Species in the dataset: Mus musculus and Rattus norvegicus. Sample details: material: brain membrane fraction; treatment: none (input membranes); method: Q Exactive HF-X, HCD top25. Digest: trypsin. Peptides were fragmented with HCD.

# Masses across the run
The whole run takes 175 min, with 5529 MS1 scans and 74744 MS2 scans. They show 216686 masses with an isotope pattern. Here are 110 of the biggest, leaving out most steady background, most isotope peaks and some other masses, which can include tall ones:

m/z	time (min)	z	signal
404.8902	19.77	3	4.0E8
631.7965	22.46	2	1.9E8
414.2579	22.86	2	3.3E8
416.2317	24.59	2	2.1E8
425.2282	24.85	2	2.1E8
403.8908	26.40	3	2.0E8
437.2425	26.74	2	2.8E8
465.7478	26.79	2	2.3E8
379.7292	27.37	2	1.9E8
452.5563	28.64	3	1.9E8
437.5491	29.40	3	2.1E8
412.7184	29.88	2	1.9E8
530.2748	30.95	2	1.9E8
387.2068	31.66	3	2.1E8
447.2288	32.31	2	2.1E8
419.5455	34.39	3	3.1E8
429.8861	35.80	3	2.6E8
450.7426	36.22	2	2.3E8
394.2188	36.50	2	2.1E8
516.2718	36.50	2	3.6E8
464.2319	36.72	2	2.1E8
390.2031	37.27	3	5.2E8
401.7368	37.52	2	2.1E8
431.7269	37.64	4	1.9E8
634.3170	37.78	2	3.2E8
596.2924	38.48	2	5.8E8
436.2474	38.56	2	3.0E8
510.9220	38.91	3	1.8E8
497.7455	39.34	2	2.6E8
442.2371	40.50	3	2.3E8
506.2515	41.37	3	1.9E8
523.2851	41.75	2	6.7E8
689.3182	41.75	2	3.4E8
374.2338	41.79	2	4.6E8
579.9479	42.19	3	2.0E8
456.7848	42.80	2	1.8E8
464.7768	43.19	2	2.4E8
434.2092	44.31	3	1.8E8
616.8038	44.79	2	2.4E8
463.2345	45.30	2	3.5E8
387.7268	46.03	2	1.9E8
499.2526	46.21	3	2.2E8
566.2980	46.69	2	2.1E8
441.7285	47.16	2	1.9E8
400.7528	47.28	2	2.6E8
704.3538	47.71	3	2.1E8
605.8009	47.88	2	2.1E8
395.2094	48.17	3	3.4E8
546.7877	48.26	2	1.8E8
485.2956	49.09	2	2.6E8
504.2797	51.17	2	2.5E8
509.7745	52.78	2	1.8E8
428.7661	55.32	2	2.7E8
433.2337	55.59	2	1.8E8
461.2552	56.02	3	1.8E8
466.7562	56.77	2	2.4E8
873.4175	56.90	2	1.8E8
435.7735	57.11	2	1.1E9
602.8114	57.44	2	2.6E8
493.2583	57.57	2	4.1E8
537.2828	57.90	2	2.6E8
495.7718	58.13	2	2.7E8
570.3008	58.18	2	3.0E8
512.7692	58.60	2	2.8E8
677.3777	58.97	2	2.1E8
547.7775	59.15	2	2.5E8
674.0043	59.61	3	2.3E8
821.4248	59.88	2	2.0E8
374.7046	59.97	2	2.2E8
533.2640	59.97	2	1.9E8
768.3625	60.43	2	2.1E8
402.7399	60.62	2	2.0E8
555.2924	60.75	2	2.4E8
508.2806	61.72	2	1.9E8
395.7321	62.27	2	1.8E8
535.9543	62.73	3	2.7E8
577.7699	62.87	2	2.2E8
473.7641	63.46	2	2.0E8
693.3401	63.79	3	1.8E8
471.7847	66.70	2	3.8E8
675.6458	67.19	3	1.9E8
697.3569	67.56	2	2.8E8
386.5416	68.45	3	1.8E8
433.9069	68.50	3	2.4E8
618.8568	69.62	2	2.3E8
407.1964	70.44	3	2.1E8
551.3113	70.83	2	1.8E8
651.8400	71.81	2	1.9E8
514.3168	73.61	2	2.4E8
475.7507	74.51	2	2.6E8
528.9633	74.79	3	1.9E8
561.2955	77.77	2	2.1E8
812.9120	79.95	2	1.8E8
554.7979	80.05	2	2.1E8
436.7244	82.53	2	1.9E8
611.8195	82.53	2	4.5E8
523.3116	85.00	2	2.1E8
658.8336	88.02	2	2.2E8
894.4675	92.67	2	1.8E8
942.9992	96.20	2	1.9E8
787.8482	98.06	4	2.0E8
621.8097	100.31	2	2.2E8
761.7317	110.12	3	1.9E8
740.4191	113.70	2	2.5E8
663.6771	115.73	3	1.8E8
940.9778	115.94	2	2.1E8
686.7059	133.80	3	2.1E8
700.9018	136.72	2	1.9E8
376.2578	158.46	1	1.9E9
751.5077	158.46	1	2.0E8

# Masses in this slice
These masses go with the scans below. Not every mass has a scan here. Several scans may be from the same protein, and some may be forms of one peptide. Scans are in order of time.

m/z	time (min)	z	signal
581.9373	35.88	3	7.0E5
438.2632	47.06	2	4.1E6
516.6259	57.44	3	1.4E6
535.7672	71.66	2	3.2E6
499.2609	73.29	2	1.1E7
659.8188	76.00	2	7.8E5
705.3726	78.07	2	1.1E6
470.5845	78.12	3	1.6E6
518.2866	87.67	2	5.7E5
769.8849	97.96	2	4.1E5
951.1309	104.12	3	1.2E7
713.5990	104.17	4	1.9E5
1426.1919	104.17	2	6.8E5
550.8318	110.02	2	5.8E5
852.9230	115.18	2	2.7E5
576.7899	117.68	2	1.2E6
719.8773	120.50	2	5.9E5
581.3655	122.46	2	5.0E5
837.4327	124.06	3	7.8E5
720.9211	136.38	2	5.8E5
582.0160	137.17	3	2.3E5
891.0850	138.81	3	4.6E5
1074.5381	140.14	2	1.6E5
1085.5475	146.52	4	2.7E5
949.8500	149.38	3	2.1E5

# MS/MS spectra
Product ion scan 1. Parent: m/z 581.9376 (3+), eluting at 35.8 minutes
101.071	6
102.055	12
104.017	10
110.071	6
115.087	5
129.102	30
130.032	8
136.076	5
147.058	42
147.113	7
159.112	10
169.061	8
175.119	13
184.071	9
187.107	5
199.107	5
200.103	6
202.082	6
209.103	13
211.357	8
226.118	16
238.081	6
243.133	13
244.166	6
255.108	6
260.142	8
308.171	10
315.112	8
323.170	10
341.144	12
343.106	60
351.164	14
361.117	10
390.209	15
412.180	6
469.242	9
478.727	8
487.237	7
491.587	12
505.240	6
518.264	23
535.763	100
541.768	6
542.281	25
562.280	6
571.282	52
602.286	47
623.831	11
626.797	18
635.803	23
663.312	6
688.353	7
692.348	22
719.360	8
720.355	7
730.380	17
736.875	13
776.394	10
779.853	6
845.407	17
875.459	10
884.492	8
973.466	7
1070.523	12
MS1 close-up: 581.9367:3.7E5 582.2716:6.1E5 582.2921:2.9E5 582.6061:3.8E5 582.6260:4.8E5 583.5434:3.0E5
Peptide: EGC(+71.04)LEAPQDKPDQSR (0.75)
From: Serine/threonine-protein kinase LMTK2 (Lmtk2, Q3TYD6), if the peptide is right
Fragment ions: 175.119 y1, 390.209 y3, 505.240 y4, 602.286 y5, 730.380 y6, 845.407 y7, 973.466 y8, 487.237 y8++, 1070.523 y9, 535.763 y9++, 571.282 y10++, 635.803 y11++, 692.348 y12++, 361.117 b3, 478.727 y8-NH3++, 562.280 y10-H2O++, 626.797 y11-H2O++, 169.061 b2-H2O, 343.106 b3-H2O, 102.055 a1, 226.118 PQ internal, 243.133 LE internal, 341.144 PQD internal, 412.180 APQD internal, 469.242 PQDK internal, 101.071 immonium Q

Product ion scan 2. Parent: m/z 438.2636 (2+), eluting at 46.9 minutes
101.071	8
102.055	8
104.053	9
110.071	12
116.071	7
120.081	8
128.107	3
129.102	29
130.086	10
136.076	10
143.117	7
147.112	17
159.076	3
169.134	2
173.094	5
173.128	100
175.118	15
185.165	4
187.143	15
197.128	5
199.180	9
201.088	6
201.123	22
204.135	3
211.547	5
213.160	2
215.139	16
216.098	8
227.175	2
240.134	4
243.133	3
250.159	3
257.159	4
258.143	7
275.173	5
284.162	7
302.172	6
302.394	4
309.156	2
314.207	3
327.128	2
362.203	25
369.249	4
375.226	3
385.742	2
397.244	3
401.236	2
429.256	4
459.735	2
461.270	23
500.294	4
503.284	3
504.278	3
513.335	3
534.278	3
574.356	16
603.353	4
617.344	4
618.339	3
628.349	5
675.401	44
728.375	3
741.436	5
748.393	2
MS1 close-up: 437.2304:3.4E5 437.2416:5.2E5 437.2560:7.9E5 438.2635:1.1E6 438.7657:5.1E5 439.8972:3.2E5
Peptide: SLTLVSQK (0.95)
From: Large neutral amino acids transporter small subunit 2 (Slc7a8, Q9QXW9)
Fragment ions: 147.112 y1, 275.173 y2, 362.203 y3, 461.270 y4, 574.356 y5, 675.401 y6, 201.123 b2, 302.172 b3, 129.102 y1-H2O, 130.086 y1-NH3, 257.159 y2-H2O, 258.143 y2-NH3, 385.742 y7-H2O++, 284.162 b3-H2O, 397.244 b4-H2O, 173.128 a2, 429.256 p-H2O++, 185.165 LV-CO internal, 187.143 LT-CO internal, 197.128 LT-H2O internal, 213.160 LV internal, 215.139 LT internal, 216.098 SQ internal, 314.207 TLV internal, 401.236 TLVS internal, 101.071 immonium Q

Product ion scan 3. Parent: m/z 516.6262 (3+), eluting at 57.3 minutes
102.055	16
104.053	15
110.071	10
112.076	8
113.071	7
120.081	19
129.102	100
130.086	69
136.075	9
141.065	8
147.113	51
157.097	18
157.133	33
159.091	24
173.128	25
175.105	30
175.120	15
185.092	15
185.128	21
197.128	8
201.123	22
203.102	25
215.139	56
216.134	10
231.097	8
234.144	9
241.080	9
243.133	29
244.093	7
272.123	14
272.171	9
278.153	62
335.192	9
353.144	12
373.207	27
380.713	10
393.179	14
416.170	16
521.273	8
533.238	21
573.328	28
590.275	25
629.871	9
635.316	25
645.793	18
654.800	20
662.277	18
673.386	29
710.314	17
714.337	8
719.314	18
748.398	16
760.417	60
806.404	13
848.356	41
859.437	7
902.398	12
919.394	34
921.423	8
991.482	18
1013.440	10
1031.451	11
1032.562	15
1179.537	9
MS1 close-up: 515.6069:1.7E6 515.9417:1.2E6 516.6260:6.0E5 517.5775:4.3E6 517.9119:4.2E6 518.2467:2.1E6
Peptide: TTSLLGSKPSLQTSK (0.99)
From: Serine/threonine-protein kinase LMTK2 (Lmtk2, Q3TYD6)
Fragment ions: 147.113 y1, 234.144 y2, 335.192 y3, 760.417 y7, 380.713 y7++, 1032.562 y10, 629.871 y12++, 673.386 y13++, 203.102 b2, 573.328 b6, 129.102 y1-H2O, 130.086 y1-NH3, 216.134 y2-H2O, 185.092 b2-H2O, 272.123 b3-H2O, 175.105 a2
Probable second peptide in the scan: IEEGMDQINKDMK/3 at m/z 517.58, with 243.133 b2, 278.153 y2, 393.179 y3, 521.273 y4, 635.316 y5, 748.398 y6, 991.482 y8, 1179.537 y10

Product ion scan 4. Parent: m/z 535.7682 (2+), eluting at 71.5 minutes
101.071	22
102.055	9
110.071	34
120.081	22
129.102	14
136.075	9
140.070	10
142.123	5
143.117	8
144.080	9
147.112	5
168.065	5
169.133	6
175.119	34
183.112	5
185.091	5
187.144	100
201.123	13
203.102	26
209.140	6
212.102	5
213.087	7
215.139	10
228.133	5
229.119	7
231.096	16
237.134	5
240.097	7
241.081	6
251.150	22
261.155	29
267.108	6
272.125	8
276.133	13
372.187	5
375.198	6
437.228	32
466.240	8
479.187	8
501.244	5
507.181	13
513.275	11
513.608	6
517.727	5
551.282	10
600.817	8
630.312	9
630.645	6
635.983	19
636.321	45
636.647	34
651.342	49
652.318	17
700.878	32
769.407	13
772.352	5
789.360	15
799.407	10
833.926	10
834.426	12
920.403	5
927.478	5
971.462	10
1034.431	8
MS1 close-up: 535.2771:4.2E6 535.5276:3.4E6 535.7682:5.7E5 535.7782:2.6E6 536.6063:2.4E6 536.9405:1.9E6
Peptide: VGDYGIGFSR (0.85)
From: Serine/threonine-protein kinase LMTK2 (Lmtk2, Q3TYD6)
Fragment ions: 175.119 y1, 466.240 y4, 799.407 y7, 971.462 y9, 272.125 b3, 129.102 a2, 120.081 immonium F, 136.075 immonium Y

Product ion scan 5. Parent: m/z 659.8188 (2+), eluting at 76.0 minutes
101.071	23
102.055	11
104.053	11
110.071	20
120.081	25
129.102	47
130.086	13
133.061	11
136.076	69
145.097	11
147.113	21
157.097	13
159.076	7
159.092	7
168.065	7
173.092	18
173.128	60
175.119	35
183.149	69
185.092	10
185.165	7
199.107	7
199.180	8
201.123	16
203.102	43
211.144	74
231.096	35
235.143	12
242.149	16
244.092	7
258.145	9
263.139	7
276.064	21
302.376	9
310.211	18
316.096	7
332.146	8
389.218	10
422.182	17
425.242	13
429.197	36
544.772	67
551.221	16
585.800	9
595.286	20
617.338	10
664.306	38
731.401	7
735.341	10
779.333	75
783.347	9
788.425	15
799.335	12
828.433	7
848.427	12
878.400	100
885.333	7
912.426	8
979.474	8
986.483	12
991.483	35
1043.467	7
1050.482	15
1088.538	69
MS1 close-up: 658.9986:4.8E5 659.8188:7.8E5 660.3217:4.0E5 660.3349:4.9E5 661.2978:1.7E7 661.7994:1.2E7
Peptide: TEPLVDLESC(+57.02)R (0.99)
From: Protein unc-80 homolog (Unc80, Q8BLN6)
Fragment ions: 175.119 y1, 422.182 y3, 551.221 y4, 664.306 y5, 779.333 y6, 878.400 y7, 991.483 y8, 1088.538 y9, 544.772 y9++, 231.096 b2, 203.102 a2, 310.211 PLV internal, 425.242 PLVD internal, 102.055 immonium E

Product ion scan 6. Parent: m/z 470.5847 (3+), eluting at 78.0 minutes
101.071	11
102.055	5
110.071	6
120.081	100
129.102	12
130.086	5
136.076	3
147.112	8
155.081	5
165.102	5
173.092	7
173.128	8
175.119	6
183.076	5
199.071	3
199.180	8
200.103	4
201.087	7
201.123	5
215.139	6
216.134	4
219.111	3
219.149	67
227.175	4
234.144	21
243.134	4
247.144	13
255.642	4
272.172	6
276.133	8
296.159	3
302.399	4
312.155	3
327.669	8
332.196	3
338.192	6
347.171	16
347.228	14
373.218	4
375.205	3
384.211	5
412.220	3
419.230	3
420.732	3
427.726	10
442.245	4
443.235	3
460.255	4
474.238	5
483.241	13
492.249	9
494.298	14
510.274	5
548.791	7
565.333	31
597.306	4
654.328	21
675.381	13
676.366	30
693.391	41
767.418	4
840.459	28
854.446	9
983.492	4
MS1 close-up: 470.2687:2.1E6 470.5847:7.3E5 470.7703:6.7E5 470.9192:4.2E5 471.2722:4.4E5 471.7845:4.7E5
Peptide: EALLESLGSHTPR (0.99)
From: Serine/threonine-protein kinase LMTK2 (Lmtk2, Q3TYD6)
Fragment ions: 175.119 y1, 272.172 y2, 373.218 y3, 510.274 y4, 255.642 y4++, 597.306 y5, 654.328 y6, 327.669 y6++, 767.418 y7, 384.211 y7++, 854.446 y8, 427.726 y8++, 983.492 y9, 492.249 y9++, 548.791 y10++, 201.087 b2, 375.205 y7-H2O++, 483.241 y9-H2O++, 183.076 b2-H2O, 296.159 b3-H2O, 102.055 a1, 173.092 a2, 110.071 immonium H
Probable second peptide in the scan: VFQAFLSK/2 at m/z 470.27, with 147.112 y1, 234.144 y2, 247.144 b2, 347.228 y3, 494.298 y4, 565.333 y5, 693.391 y6, 840.459 y7

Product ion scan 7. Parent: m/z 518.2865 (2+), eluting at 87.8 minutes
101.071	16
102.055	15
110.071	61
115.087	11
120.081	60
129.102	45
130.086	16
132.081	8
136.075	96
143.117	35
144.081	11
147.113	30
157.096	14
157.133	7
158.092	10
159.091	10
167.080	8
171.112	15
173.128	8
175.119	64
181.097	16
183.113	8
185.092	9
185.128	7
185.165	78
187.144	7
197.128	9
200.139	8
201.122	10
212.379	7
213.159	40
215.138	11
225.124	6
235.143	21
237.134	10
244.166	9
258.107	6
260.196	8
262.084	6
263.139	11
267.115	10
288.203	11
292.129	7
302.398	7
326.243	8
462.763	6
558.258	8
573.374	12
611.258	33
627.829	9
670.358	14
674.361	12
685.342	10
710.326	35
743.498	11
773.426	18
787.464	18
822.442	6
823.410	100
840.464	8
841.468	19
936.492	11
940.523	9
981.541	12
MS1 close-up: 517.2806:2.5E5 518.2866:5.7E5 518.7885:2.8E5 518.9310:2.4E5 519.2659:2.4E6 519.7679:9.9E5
Peptide: VILVC(+57.02)FER (0.99)
From: Protein unc-80 homolog (Unc80, Q8BLN6)
Fragment ions: 175.119 y1, 611.258 y4, 710.326 y5, 823.410 y6, 936.492 y7, 213.159 b2, 326.243 b3, 158.092 y1-NH3, 185.165 a2, 102.055 immonium E, 120.081 immonium F

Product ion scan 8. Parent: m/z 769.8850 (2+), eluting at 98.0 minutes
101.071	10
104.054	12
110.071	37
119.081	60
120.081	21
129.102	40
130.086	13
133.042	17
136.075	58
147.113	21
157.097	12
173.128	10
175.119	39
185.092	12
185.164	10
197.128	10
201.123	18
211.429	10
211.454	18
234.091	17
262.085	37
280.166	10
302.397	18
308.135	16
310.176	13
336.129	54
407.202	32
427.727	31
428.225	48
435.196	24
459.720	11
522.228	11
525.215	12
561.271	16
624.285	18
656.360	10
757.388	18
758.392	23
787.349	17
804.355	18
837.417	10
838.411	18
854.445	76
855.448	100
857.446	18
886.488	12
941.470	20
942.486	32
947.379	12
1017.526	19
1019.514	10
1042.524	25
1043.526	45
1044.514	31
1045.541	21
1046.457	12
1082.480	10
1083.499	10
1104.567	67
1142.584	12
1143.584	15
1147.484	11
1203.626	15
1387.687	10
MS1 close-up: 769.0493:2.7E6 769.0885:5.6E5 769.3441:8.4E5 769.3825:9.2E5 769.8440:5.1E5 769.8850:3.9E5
Peptide: (-17.03)-QSHVSMLQEDLLR (0.85)
From: Protein unc-80 homolog (Unc80, Q8BLN6)
Fragment ions: 175.119 y1, 886.488 y7, 1017.526 y8, 1104.567 y9, 1203.626 y10, 336.129 b3, 435.196 b4, 522.228 b5, 308.135 a3, 407.202 a4, 101.071 immonium Q, 104.054 immonium M, 110.071 immonium H
Probable second peptide in the scan: TC(+57.02)PSISSAISSAVTSPPVGNQSR/3 at m/z 768.38, with 262.085 b2, 561.271 y5, 757.388 y7, 804.355 b8, 854.445 y8, 941.470 y9, 1042.524 y10

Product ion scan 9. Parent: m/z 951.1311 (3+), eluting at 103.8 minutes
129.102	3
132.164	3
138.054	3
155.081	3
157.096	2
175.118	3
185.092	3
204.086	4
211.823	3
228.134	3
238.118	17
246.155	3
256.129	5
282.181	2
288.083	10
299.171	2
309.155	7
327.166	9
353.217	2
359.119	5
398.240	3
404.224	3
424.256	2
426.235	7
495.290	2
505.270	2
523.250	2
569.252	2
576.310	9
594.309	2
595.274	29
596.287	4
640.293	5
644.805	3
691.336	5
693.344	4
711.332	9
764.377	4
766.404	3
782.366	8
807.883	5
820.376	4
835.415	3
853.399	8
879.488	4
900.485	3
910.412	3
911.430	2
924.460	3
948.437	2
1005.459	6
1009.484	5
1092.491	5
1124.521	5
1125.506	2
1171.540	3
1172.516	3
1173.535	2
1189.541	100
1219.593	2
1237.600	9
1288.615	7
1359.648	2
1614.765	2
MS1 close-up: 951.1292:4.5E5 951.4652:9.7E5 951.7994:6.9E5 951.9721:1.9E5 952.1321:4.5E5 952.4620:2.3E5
Peptide: DGDAPLAAAAGVDLPGTAVPSGQEDATTAGR (0.99)
From: Solute carrier family 12, member 2 (Slc12a2, E9QM38)
Fragment ions: 175.118 y1, 404.224 y4, 505.270 y5, 576.310 y6, 691.336 y7, 820.376 y8, 948.437 y9, 1005.459 y10, 1092.491 y11, 1189.541 y12, 595.274 y12++, 1288.615 y13, 644.805 y13++, 1359.648 y14, 1614.765 y17, 807.883 y17++, 288.083 b3, 359.119 b4, 569.252 b6, 640.293 b7, 711.332 b8, 782.366 b9, 853.399 b10, 910.412 b11, 1009.484 b12, 1124.521 b13, 1237.600 b14, 1171.540 y12-H2O, 1172.516 y12-NH3, 1219.593 b14-H2O, 129.102 GV-CO internal, 155.081 PG internal, 157.096 GV internal, 185.092 PS internal, 228.134 AGV internal, 238.118 PGT-H2O internal, 256.129 PGT internal, 282.181 APL internal, 299.171 AAGV internal, 327.166 PGTA internal, 353.217 APLA internal, 424.256 PLAAA internal, 426.235 PGTAV internal, 495.290 PLAAAA internal, 911.430 b11 13C, 1125.506 b13 13C, 1173.535 y12-NH3 13C

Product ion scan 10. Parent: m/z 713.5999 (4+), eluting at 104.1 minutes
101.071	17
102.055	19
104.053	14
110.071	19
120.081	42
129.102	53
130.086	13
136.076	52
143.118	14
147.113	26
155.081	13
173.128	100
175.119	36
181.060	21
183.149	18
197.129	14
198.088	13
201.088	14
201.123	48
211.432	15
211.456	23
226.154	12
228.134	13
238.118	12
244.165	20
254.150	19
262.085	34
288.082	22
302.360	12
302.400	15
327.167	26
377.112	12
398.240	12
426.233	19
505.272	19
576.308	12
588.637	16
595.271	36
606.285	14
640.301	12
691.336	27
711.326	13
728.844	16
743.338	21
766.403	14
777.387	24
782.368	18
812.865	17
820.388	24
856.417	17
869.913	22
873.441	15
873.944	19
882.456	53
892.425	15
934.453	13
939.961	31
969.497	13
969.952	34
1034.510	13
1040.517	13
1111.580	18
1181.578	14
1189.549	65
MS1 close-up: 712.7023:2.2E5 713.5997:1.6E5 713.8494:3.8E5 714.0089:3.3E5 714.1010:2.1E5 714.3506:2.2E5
The same neutral mass as scan 9, in a different charge state and at about the same time. Shared peaks include scan 9's b9, y1, y5, y6, y7, y8, y12 and y12++.
Peptide: DGDAPLAAAAGVDLPGTAVPSGQEDATTAGR (0.90)
From: Solute carrier family 12, member 2 (Slc12a2, E9QM38)
Fragment ions: 175.119 y1, 505.272 y5, 576.308 y6, 691.336 y7, 820.388 y8, 1189.549 y12, 595.271 y12++, 288.082 b3, 640.301 b7, 711.326 b8, 782.368 b9, 892.425 b11-H2O, 228.134 AGV internal, 327.167 PGTA internal, 426.233 PGTAV internal, 101.071 immonium Q, 102.055 immonium E

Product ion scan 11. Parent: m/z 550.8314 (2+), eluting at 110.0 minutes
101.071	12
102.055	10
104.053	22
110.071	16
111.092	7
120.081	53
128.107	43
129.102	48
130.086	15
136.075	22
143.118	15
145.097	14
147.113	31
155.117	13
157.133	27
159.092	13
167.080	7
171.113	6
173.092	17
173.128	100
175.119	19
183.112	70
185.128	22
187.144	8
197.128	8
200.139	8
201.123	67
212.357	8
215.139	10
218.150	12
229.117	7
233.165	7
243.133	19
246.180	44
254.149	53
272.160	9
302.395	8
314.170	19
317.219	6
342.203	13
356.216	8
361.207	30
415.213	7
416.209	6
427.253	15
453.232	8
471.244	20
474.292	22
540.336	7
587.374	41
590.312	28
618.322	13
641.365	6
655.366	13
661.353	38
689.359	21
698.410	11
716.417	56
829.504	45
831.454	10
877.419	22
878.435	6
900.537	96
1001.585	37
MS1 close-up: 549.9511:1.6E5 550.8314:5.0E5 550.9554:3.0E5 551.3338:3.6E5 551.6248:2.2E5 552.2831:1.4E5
Peptide: VTALELLDVK (0.99)
From: Protein unc-80 homolog (Unc80, Q8BLN6)
Fragment ions: 147.113 y1, 246.180 y2, 361.207 y3, 474.292 y4, 587.374 y5, 716.417 y6, 829.504 y7, 900.537 y8, 1001.585 y9, 201.123 b2, 272.160 b3, 129.102 y1-H2O, 130.086 y1-NH3, 698.410 y6-H2O, 183.112 b2-H2O, 254.149 b3-H2O, 173.128 a2, 145.097 TA-CO internal, 157.133 AL-CO internal, 173.092 TA internal, 185.128 AL internal, 215.139 LE-CO internal, 229.117 LD internal, 243.133 LE internal, 314.170 ALE internal, 342.203 LLD internal, 356.216 LEL internal, 415.213 TALE internal, 427.253 ALEL internal, 471.244 ELLD internal, 102.055 immonium E

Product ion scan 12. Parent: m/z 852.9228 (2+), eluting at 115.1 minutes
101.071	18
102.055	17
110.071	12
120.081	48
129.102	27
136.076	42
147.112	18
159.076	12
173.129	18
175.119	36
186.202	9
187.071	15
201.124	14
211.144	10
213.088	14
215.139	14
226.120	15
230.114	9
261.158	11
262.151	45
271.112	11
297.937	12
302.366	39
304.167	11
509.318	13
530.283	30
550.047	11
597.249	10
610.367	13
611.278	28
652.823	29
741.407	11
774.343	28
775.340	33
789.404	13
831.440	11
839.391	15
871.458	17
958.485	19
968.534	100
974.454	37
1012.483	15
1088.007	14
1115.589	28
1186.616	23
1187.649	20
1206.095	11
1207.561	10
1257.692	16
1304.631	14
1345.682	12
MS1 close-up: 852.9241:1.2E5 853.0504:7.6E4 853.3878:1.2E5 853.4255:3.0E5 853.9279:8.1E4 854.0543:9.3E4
Peptide: DASSSAAFPILDHFAR (0.99)
From: Serine/threonine-protein kinase LMTK2 (Lmtk2, Q3TYD6)
Fragment ions: 175.119 y1, 530.283 y4, 871.458 y7, 968.534 y8, 1115.589 y9, 1186.616 y10, 1257.692 y11, 187.071 b2, 159.076 a2, 230.114 SAA internal, 110.071 immonium H, 120.081 immonium F

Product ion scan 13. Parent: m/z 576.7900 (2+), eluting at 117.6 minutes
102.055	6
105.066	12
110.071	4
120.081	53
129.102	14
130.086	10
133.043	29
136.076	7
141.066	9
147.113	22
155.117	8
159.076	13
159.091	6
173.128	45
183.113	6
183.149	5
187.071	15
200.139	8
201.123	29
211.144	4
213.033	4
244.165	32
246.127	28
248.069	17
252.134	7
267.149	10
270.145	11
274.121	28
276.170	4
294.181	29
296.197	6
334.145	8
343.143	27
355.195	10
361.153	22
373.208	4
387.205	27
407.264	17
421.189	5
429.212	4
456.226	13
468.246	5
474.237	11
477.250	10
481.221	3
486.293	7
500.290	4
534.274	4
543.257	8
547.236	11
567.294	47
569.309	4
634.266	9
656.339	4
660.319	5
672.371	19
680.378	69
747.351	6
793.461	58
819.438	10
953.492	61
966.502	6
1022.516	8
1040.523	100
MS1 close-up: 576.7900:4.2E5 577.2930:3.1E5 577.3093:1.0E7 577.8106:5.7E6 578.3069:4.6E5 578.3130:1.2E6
Peptide: GEFFWLEPK (0.99)
From: Large neutral amino acids transporter small subunit 2 (Slc7a8, Q9QXW9)
Fragment ions: 147.113 y1, 244.165 y2, 373.208 y3, 486.293 y4, 672.371 y5, 819.438 y6, 966.502 y7, 187.071 b2, 129.102 y1-H2O, 130.086 y1-NH3, 355.195 y3-H2O, 159.076 a2, 429.212 WLE internal, 481.221 FFW internal, 102.055 immonium E, 120.081 immonium F, 159.091 immonium W
Probable second peptide in the scan: ISC(+57.02)LLC(+57.02)IFK/2 at m/z 577.31, with 201.123 b2, 294.181 y2, 361.153 b3, 407.264 y3, 474.237 b4, 567.294 y4, 680.378 y5, 747.351 b6, 793.461 y6, 953.492 y7, 1040.523 y8

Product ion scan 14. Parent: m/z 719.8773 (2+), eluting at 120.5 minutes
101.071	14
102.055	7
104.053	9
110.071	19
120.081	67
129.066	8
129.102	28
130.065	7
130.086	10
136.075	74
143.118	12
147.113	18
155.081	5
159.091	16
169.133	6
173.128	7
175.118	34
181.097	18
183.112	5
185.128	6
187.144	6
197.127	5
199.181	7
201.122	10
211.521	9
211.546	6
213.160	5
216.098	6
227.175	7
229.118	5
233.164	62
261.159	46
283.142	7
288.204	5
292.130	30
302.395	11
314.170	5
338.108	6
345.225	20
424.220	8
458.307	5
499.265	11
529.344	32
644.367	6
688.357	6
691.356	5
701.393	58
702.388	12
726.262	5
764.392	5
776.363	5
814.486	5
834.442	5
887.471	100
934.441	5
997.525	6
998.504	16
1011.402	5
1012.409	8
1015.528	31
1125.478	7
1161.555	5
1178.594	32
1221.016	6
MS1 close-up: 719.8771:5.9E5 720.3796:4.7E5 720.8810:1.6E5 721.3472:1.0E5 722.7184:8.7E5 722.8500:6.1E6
Peptide: LFYQWGDAIGIR (0.99)
From: Protein unc-80 homolog (Unc80, Q8BLN6)
Fragment ions: 175.118 y1, 288.204 y2, 345.225 y3, 458.307 y4, 529.344 y5, 644.367 y6, 701.393 y7, 887.471 y8, 1015.528 y9, 1178.594 y10, 261.159 b2, 424.220 b3, 997.525 y9-H2O, 998.504 y9-NH3, 499.265 y9-H2O++, 1161.555 y10-NH3, 233.164 a2, 185.128 AI internal, 292.130 YQ internal, 101.071 immonium Q, 120.081 immonium F, 136.075 immonium Y, 159.091 immonium W, 702.388 y7 13C

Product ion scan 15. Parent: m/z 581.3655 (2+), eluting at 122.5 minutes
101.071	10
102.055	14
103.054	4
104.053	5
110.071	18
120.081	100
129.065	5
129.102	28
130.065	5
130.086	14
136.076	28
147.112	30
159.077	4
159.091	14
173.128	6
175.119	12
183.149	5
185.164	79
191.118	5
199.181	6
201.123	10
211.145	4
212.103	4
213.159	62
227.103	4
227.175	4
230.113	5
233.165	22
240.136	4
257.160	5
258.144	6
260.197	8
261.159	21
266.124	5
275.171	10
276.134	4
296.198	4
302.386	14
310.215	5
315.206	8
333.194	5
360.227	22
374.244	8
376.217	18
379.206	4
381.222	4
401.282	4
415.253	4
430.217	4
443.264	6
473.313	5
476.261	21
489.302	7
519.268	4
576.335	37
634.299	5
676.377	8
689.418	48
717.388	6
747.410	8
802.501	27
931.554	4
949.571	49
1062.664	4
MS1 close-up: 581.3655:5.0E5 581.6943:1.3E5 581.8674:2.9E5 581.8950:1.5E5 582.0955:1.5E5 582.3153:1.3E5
Peptide: VLFLISLTQK (0.99)
From: Protein unc-80 homolog (Unc80, Q8BLN6)
Fragment ions: 147.112 y1, 275.171 y2, 376.217 y3, 489.302 y4, 576.335 y5, 689.418 y6, 802.501 y7, 949.571 y8, 1062.664 y9, 213.159 b2, 360.227 b3, 473.313 b4, 129.102 y1-H2O, 130.086 y1-NH3, 257.160 y2-H2O, 258.144 y2-NH3, 931.554 y8-H2O, 185.164 a2, 173.128 IS-CO internal, 199.181 LI-CO internal, 201.123 IS internal, 212.103 TQ-H2O internal, 227.175 LI internal, 230.113 TQ internal, 233.165 LF-CO internal, 261.159 LF internal, 374.244 LFL internal, 415.253 ISLT internal, 101.071 immonium Q, 120.081 immonium F

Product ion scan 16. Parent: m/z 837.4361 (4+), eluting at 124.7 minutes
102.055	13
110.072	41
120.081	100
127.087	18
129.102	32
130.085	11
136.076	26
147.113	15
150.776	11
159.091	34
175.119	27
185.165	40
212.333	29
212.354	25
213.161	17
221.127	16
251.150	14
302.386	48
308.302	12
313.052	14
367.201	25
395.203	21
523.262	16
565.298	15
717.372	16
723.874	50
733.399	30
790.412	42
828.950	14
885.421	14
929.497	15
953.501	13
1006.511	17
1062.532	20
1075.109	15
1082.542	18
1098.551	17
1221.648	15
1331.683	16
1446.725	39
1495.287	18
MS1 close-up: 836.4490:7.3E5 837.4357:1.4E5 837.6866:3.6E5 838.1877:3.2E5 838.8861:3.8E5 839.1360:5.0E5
Peptide: LVINHTQMNTALIQWHPPVDTFGPLQGYR (0.90)
From: Receptor-type tyrosine-protein phosphatase delta (Ptprd, Q64487)
Fragment ions: 175.119 y1, 395.203 y3, 523.262 y4, 733.399 y6, 367.201 y6++, 790.412 y7, 1446.725 y13, 723.874 y13++, 885.421 y15++, 1062.532 y18++, 213.161 b2, 1331.683 y12-H2O, 185.165 a2, 110.072 immonium H, 120.081 immonium F, 136.076 immonium Y, 159.091 immonium W

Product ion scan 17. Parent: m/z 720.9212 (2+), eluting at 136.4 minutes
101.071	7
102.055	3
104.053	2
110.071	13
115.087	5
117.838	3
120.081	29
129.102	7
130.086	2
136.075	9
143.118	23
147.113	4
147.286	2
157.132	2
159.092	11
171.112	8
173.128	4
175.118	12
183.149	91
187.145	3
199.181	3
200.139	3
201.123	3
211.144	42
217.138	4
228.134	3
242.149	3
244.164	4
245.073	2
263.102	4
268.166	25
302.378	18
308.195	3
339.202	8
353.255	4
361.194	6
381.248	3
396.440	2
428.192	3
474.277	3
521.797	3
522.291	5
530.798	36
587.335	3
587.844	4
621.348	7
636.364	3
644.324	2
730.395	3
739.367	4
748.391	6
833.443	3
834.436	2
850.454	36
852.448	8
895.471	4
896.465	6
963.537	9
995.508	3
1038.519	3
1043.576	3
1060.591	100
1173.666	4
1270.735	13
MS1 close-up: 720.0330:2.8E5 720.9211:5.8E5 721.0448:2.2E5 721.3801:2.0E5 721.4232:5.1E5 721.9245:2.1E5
Peptide: GIPLPIQTFLWR (0.99)
From: Protein unc-80 homolog (Unc80, Q8BLN6)
Fragment ions: 175.118 y1, 361.194 y2, 474.277 y3, 621.348 y4, 850.454 y6, 963.537 y7, 1060.591 y8, 530.798 y8++, 1173.666 y9, 587.335 y9++, 1270.735 y10, 171.112 b2, 268.166 b3, 381.248 b4, 521.797 y8-H2O++, 522.291 y8-NH3++, 143.118 a2, 353.255 a4, 183.149 IP-CO internal, 211.144 IP internal, 242.149 IQ internal, 308.195 PLP internal, 339.202 PIQ internal, 101.071 immonium Q, 120.081 immonium F, 159.092 immonium W, 587.844 y9++ 13C

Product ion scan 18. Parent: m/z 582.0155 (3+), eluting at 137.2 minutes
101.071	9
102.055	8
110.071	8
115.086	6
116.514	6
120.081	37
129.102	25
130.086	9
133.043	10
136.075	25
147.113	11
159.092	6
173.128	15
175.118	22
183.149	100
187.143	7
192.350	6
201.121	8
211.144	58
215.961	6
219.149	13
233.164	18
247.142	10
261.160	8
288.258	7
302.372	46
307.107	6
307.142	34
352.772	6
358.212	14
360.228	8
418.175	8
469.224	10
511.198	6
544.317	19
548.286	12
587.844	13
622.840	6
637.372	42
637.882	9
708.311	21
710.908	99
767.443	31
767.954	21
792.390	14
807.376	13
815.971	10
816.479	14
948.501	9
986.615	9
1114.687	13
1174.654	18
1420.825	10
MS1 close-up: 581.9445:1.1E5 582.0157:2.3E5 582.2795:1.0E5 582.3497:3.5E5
Peptide: IPIFVLLRPFIQC(+57.02)K (0.99)
From: Protein unc-80 homolog (Unc80, Q8BLN6)
Fragment ions: 147.113 y1, 307.142 y2, 548.286 y4, 792.390 y6, 948.501 y7, 1174.654 y9, 587.844 y9++, 637.372 y10++, 1420.825 y11, 710.908 y11++, 767.443 y12++, 815.971 y13++, 544.317 y13+++, 211.144 b2, 129.102 y1-H2O, 130.086 y1-NH3, 418.175 y3-NH3, 183.149 a2, 219.149 FV-CO internal, 233.164 IF-CO internal, 247.142 FV internal, 261.160 IF internal, 358.212 PIF internal, 360.228 IFV internal, 101.071 immonium Q, 120.081 immonium F, 133.043 immonium C(cam), 637.882 y10++ 13C, 767.954 y12++ 13C, 816.479 y13++ 13C

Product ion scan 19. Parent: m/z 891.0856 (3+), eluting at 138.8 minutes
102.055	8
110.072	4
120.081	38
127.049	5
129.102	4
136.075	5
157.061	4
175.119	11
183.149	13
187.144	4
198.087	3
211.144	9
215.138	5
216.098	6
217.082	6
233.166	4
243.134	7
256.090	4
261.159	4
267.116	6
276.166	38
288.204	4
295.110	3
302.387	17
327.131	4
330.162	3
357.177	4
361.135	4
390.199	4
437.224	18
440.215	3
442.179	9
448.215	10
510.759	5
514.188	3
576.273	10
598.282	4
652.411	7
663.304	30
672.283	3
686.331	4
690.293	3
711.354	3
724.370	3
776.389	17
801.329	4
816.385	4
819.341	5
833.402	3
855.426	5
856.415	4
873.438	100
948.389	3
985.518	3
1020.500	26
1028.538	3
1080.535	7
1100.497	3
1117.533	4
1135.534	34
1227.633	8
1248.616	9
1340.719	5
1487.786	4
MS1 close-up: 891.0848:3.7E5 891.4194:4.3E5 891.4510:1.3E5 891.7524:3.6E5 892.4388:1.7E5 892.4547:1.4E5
Peptide: GSESSELEFLENTLDFPLSQGDTR (0.99)
From: Serine/threonine-protein kinase LMTK2 (Lmtk2, Q3TYD6)
Fragment ions: 175.119 y1, 276.166 y2, 448.215 y4, 576.273 y5, 663.304 y6, 776.389 y7, 873.438 y8, 437.224 y8++, 1020.500 y9, 510.759 y9++, 1135.534 y10, 1248.616 y11, 361.135 b4, 690.293 b7, 819.341 b8, 216.098 y4-NH3++, 855.426 y8-H2O, 856.415 y8-NH3, 1117.533 y10-H2O, 127.049 b2-H2O, 256.090 b3-H2O, 672.283 b7-H2O, 801.329 b8-H2O, 948.389 b9-H2O, 183.149 PL-CO internal, 187.144 TL-CO internal, 211.144 PL internal, 215.138 TL internal, 217.082 SE internal, 233.166 FL-CO internal, 243.134 EL internal, 261.159 FL internal, 330.162 SEL internal, 357.177 LEN internal, 390.199 LEF internal, 598.282 PLSQGD internal, 102.055 immonium E, 120.081 immonium F

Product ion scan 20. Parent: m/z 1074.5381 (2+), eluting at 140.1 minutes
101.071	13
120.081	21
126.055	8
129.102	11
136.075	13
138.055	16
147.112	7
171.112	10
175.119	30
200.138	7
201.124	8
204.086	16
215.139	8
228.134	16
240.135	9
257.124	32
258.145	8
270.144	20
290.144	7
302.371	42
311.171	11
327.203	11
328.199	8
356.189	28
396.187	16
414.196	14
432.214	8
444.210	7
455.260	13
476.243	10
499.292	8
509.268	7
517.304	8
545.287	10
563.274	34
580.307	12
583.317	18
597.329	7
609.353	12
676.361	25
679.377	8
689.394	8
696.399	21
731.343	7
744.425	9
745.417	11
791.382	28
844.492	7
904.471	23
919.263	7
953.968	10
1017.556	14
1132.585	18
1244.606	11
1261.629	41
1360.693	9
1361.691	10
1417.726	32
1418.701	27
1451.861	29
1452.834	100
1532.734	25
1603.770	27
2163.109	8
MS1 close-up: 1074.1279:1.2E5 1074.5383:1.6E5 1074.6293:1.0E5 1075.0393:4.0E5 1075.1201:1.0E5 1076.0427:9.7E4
Peptide: SSLSGLADGVEDLLDISSVDR (0.99)
From: Protein unc-80 homolog (Unc80, Q8BLN6)
Fragment ions: 175.119 y1, 290.144 y2, 476.243 y4, 563.274 y5, 676.361 y6, 791.382 y7, 904.471 y8, 1017.556 y9, 1132.585 y10, 1261.629 y11, 1360.693 y12, 1417.726 y13, 1532.734 y14, 1603.770 y15, 432.214 b5, 545.287 b6, 731.343 b8, 1244.606 b13, 270.144 b3-H2O, 414.196 b5-H2O, 517.304 a6, 240.135 LSG-H2O internal, 258.145 LSG internal, 1361.691 y12 13C
Probable second peptide in the scan: AGQVVQIPVAEIVVGDIAQIK/2 at m/z 1074.12, with 147.112 y1, 257.124 b3, 356.189 b4, 455.260 b5, 583.317 b6, 696.399 b7, 744.425 y7, 1451.861 y14

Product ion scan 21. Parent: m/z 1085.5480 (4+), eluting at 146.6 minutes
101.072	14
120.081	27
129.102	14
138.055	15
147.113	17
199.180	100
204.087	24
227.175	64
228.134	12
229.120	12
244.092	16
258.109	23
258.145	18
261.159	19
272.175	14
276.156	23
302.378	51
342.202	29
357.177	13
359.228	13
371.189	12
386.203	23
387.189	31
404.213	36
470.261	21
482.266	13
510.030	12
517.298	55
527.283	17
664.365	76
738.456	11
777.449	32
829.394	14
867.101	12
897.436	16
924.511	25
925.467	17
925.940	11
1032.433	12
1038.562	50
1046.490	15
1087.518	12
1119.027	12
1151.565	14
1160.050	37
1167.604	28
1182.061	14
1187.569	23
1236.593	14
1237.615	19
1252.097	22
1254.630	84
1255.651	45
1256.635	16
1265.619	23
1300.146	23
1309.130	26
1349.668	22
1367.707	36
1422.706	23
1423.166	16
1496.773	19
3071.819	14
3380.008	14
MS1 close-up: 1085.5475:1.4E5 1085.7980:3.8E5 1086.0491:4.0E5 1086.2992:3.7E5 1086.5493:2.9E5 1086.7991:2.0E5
Peptide: LLDQGPLC(+57.02)LSESLLHQDHFDPLSVQELSENFLFLQEK (0.99)
From: Serine/threonine-protein kinase LMTK2 (Lmtk2, Q3TYD6)
Fragment ions: 147.113 y1, 276.156 y2, 404.213 y3, 517.298 y4, 664.365 y5, 777.449 y6, 924.511 y7, 1038.562 y8, 1167.604 y9, 1254.630 y10, 1367.707 y11, 1496.773 y12, 227.175 b2, 342.202 b3, 470.261 b4, 527.283 b5, 1160.050 b20++, 129.102 y1-H2O, 258.145 y2-H2O, 386.203 y3-H2O, 387.189 y3-NH3, 1237.615 y10-NH3, 199.180 a2, 228.134 VQ internal, 229.120 LD internal, 244.092 DQ internal, 258.109 QE internal, 261.159 FL internal, 357.177 LDQ internal, 371.189 QEL internal, 101.072 immonium Q, 120.081 immonium F, 1255.651 y10 13C, 1256.635 y10 13C2

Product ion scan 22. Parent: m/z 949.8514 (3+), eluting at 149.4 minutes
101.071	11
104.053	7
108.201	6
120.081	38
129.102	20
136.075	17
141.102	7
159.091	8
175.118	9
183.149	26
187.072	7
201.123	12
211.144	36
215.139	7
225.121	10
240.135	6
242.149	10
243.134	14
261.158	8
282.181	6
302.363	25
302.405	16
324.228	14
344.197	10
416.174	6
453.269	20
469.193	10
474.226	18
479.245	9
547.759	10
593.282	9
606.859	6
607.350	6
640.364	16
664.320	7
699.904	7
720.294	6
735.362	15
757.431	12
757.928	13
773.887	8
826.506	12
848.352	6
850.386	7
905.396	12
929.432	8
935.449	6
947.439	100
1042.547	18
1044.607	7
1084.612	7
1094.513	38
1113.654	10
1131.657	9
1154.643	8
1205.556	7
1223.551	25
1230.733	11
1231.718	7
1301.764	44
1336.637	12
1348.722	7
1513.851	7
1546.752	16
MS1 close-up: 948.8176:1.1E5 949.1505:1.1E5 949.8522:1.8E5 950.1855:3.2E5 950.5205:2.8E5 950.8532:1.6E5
Peptide: KPFVLQLFASVAPLLEFPDAANTGSSK (0.99)
From: Protein unc-80 homolog (Unc80, Q8BLN6)
Fragment ions: 479.245 y5, 593.282 y6, 664.320 y7, 735.362 y8, 850.386 y9, 947.439 y10, 474.226 y10++, 1094.513 y11, 547.759 y11++, 1223.551 y12, 1336.637 y13, 1546.752 y15, 773.887 y15++, 826.506 b7, 1044.607 b9, 1131.657 b10, 1230.733 b11, 1301.764 b12, 699.904 b13++, 129.102 y1-H2O, 929.432 y10-H2O, 1205.556 y12-H2O, 1113.654 b10-H2O, 606.859 b11-H2O++, 607.350 b11-NH3++, 183.149 PL-CO internal, 187.072 DA internal, 211.144 PL internal, 215.139 LE-CO internal, 225.121 LE-H2O internal, 242.149 LQ internal, 243.134 LE internal, 261.158 LF internal, 282.181 APL internal, 324.228 PLL internal, 344.197 PFV internal, 453.269 PLLE internal, 101.071 immonium Q, 120.081 immonium F, 1231.718 b11 13C

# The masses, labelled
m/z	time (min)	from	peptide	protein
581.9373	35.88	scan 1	EGC(+71.04)LEAPQDKPDQSR (uncertain)	Lmtk2, if the peptide is right
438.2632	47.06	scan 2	SLTLVSQK	Slc7a8
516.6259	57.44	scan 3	TTSLLGSKPSLQTSK	Lmtk2
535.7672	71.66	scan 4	VGDYGIGFSR	Lmtk2
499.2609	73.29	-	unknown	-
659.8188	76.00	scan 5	TEPLVDLESC(+57.02)R	Unc80
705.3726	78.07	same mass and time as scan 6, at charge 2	EALLESLGSHTPR	Lmtk2
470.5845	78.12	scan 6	EALLESLGSHTPR	Lmtk2
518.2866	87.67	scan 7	VILVC(+57.02)FER	Unc80
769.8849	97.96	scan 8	(-17.03)-QSHVSMLQEDLLR	Unc80
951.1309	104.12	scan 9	DGDAPLAAAAGVDLPGTAVPSGQEDATTAGR	Slc12a2
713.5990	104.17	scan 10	DGDAPLAAAAGVDLPGTAVPSGQEDATTAGR	Slc12a2
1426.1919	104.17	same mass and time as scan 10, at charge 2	DGDAPLAAAAGVDLPGTAVPSGQEDATTAGR	Slc12a2
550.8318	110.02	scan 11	VTALELLDVK	Unc80
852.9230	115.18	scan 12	DASSSAAFPILDHFAR	Lmtk2
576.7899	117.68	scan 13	GEFFWLEPK	Slc7a8
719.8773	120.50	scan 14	LFYQWGDAIGIR	Unc80
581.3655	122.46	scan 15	VLFLISLTQK	Unc80
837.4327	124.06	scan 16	LVINHTQMNTALIQWHPPVDTFGPLQGYR	Ptprd
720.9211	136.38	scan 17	GIPLPIQTFLWR	Unc80
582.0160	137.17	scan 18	IPIFVLLRPFIQC(+57.02)K	Unc80
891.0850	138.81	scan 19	GSESSELEFLENTLDFPLSQGDTR	Lmtk2
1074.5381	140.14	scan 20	SSLSGLADGVEDLLDISSVDR	Unc80
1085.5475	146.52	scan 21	LLDQGPLC(+57.02)LSESLLHQDHFDPLSVQELSENFLFLQEK	Lmtk2
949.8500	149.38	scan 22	KPFVLQLFASVAPLLEFPDAANTGSSK	Unc80

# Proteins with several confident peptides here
- Scans 2 and 13: 2 peptides of Large neutral amino acids transporter small subunit 2 (Slc7a8, Q9QXW9). These scans cover residues 211-219 and 481-488 of its 531 residues.
- Scans 3, 4, 6, 12, 19 and 21: 6 peptides of Serine/threonine-protein kinase LMTK2 (Lmtk2, Q3TYD6). These scans cover residues 280-289, 436-451, 674-710, 746-769, 976-988 and 1401-1415 of its 1471 residues. Scan 1 may belong here too.
- Scans 5, 7, 8, 11, 14, 15, 17, 18, 20 and 22: 10 peptides of Protein unc-80 homolog (Unc80, Q8BLN6). These scans cover residues 17-28, 1093-1113, 1277-1288, 1369-1379, 2169-2178, 2185-2197, 2335-2361, 2591-2600, 2868-2875 and 2913-2926 of its 3326 residues.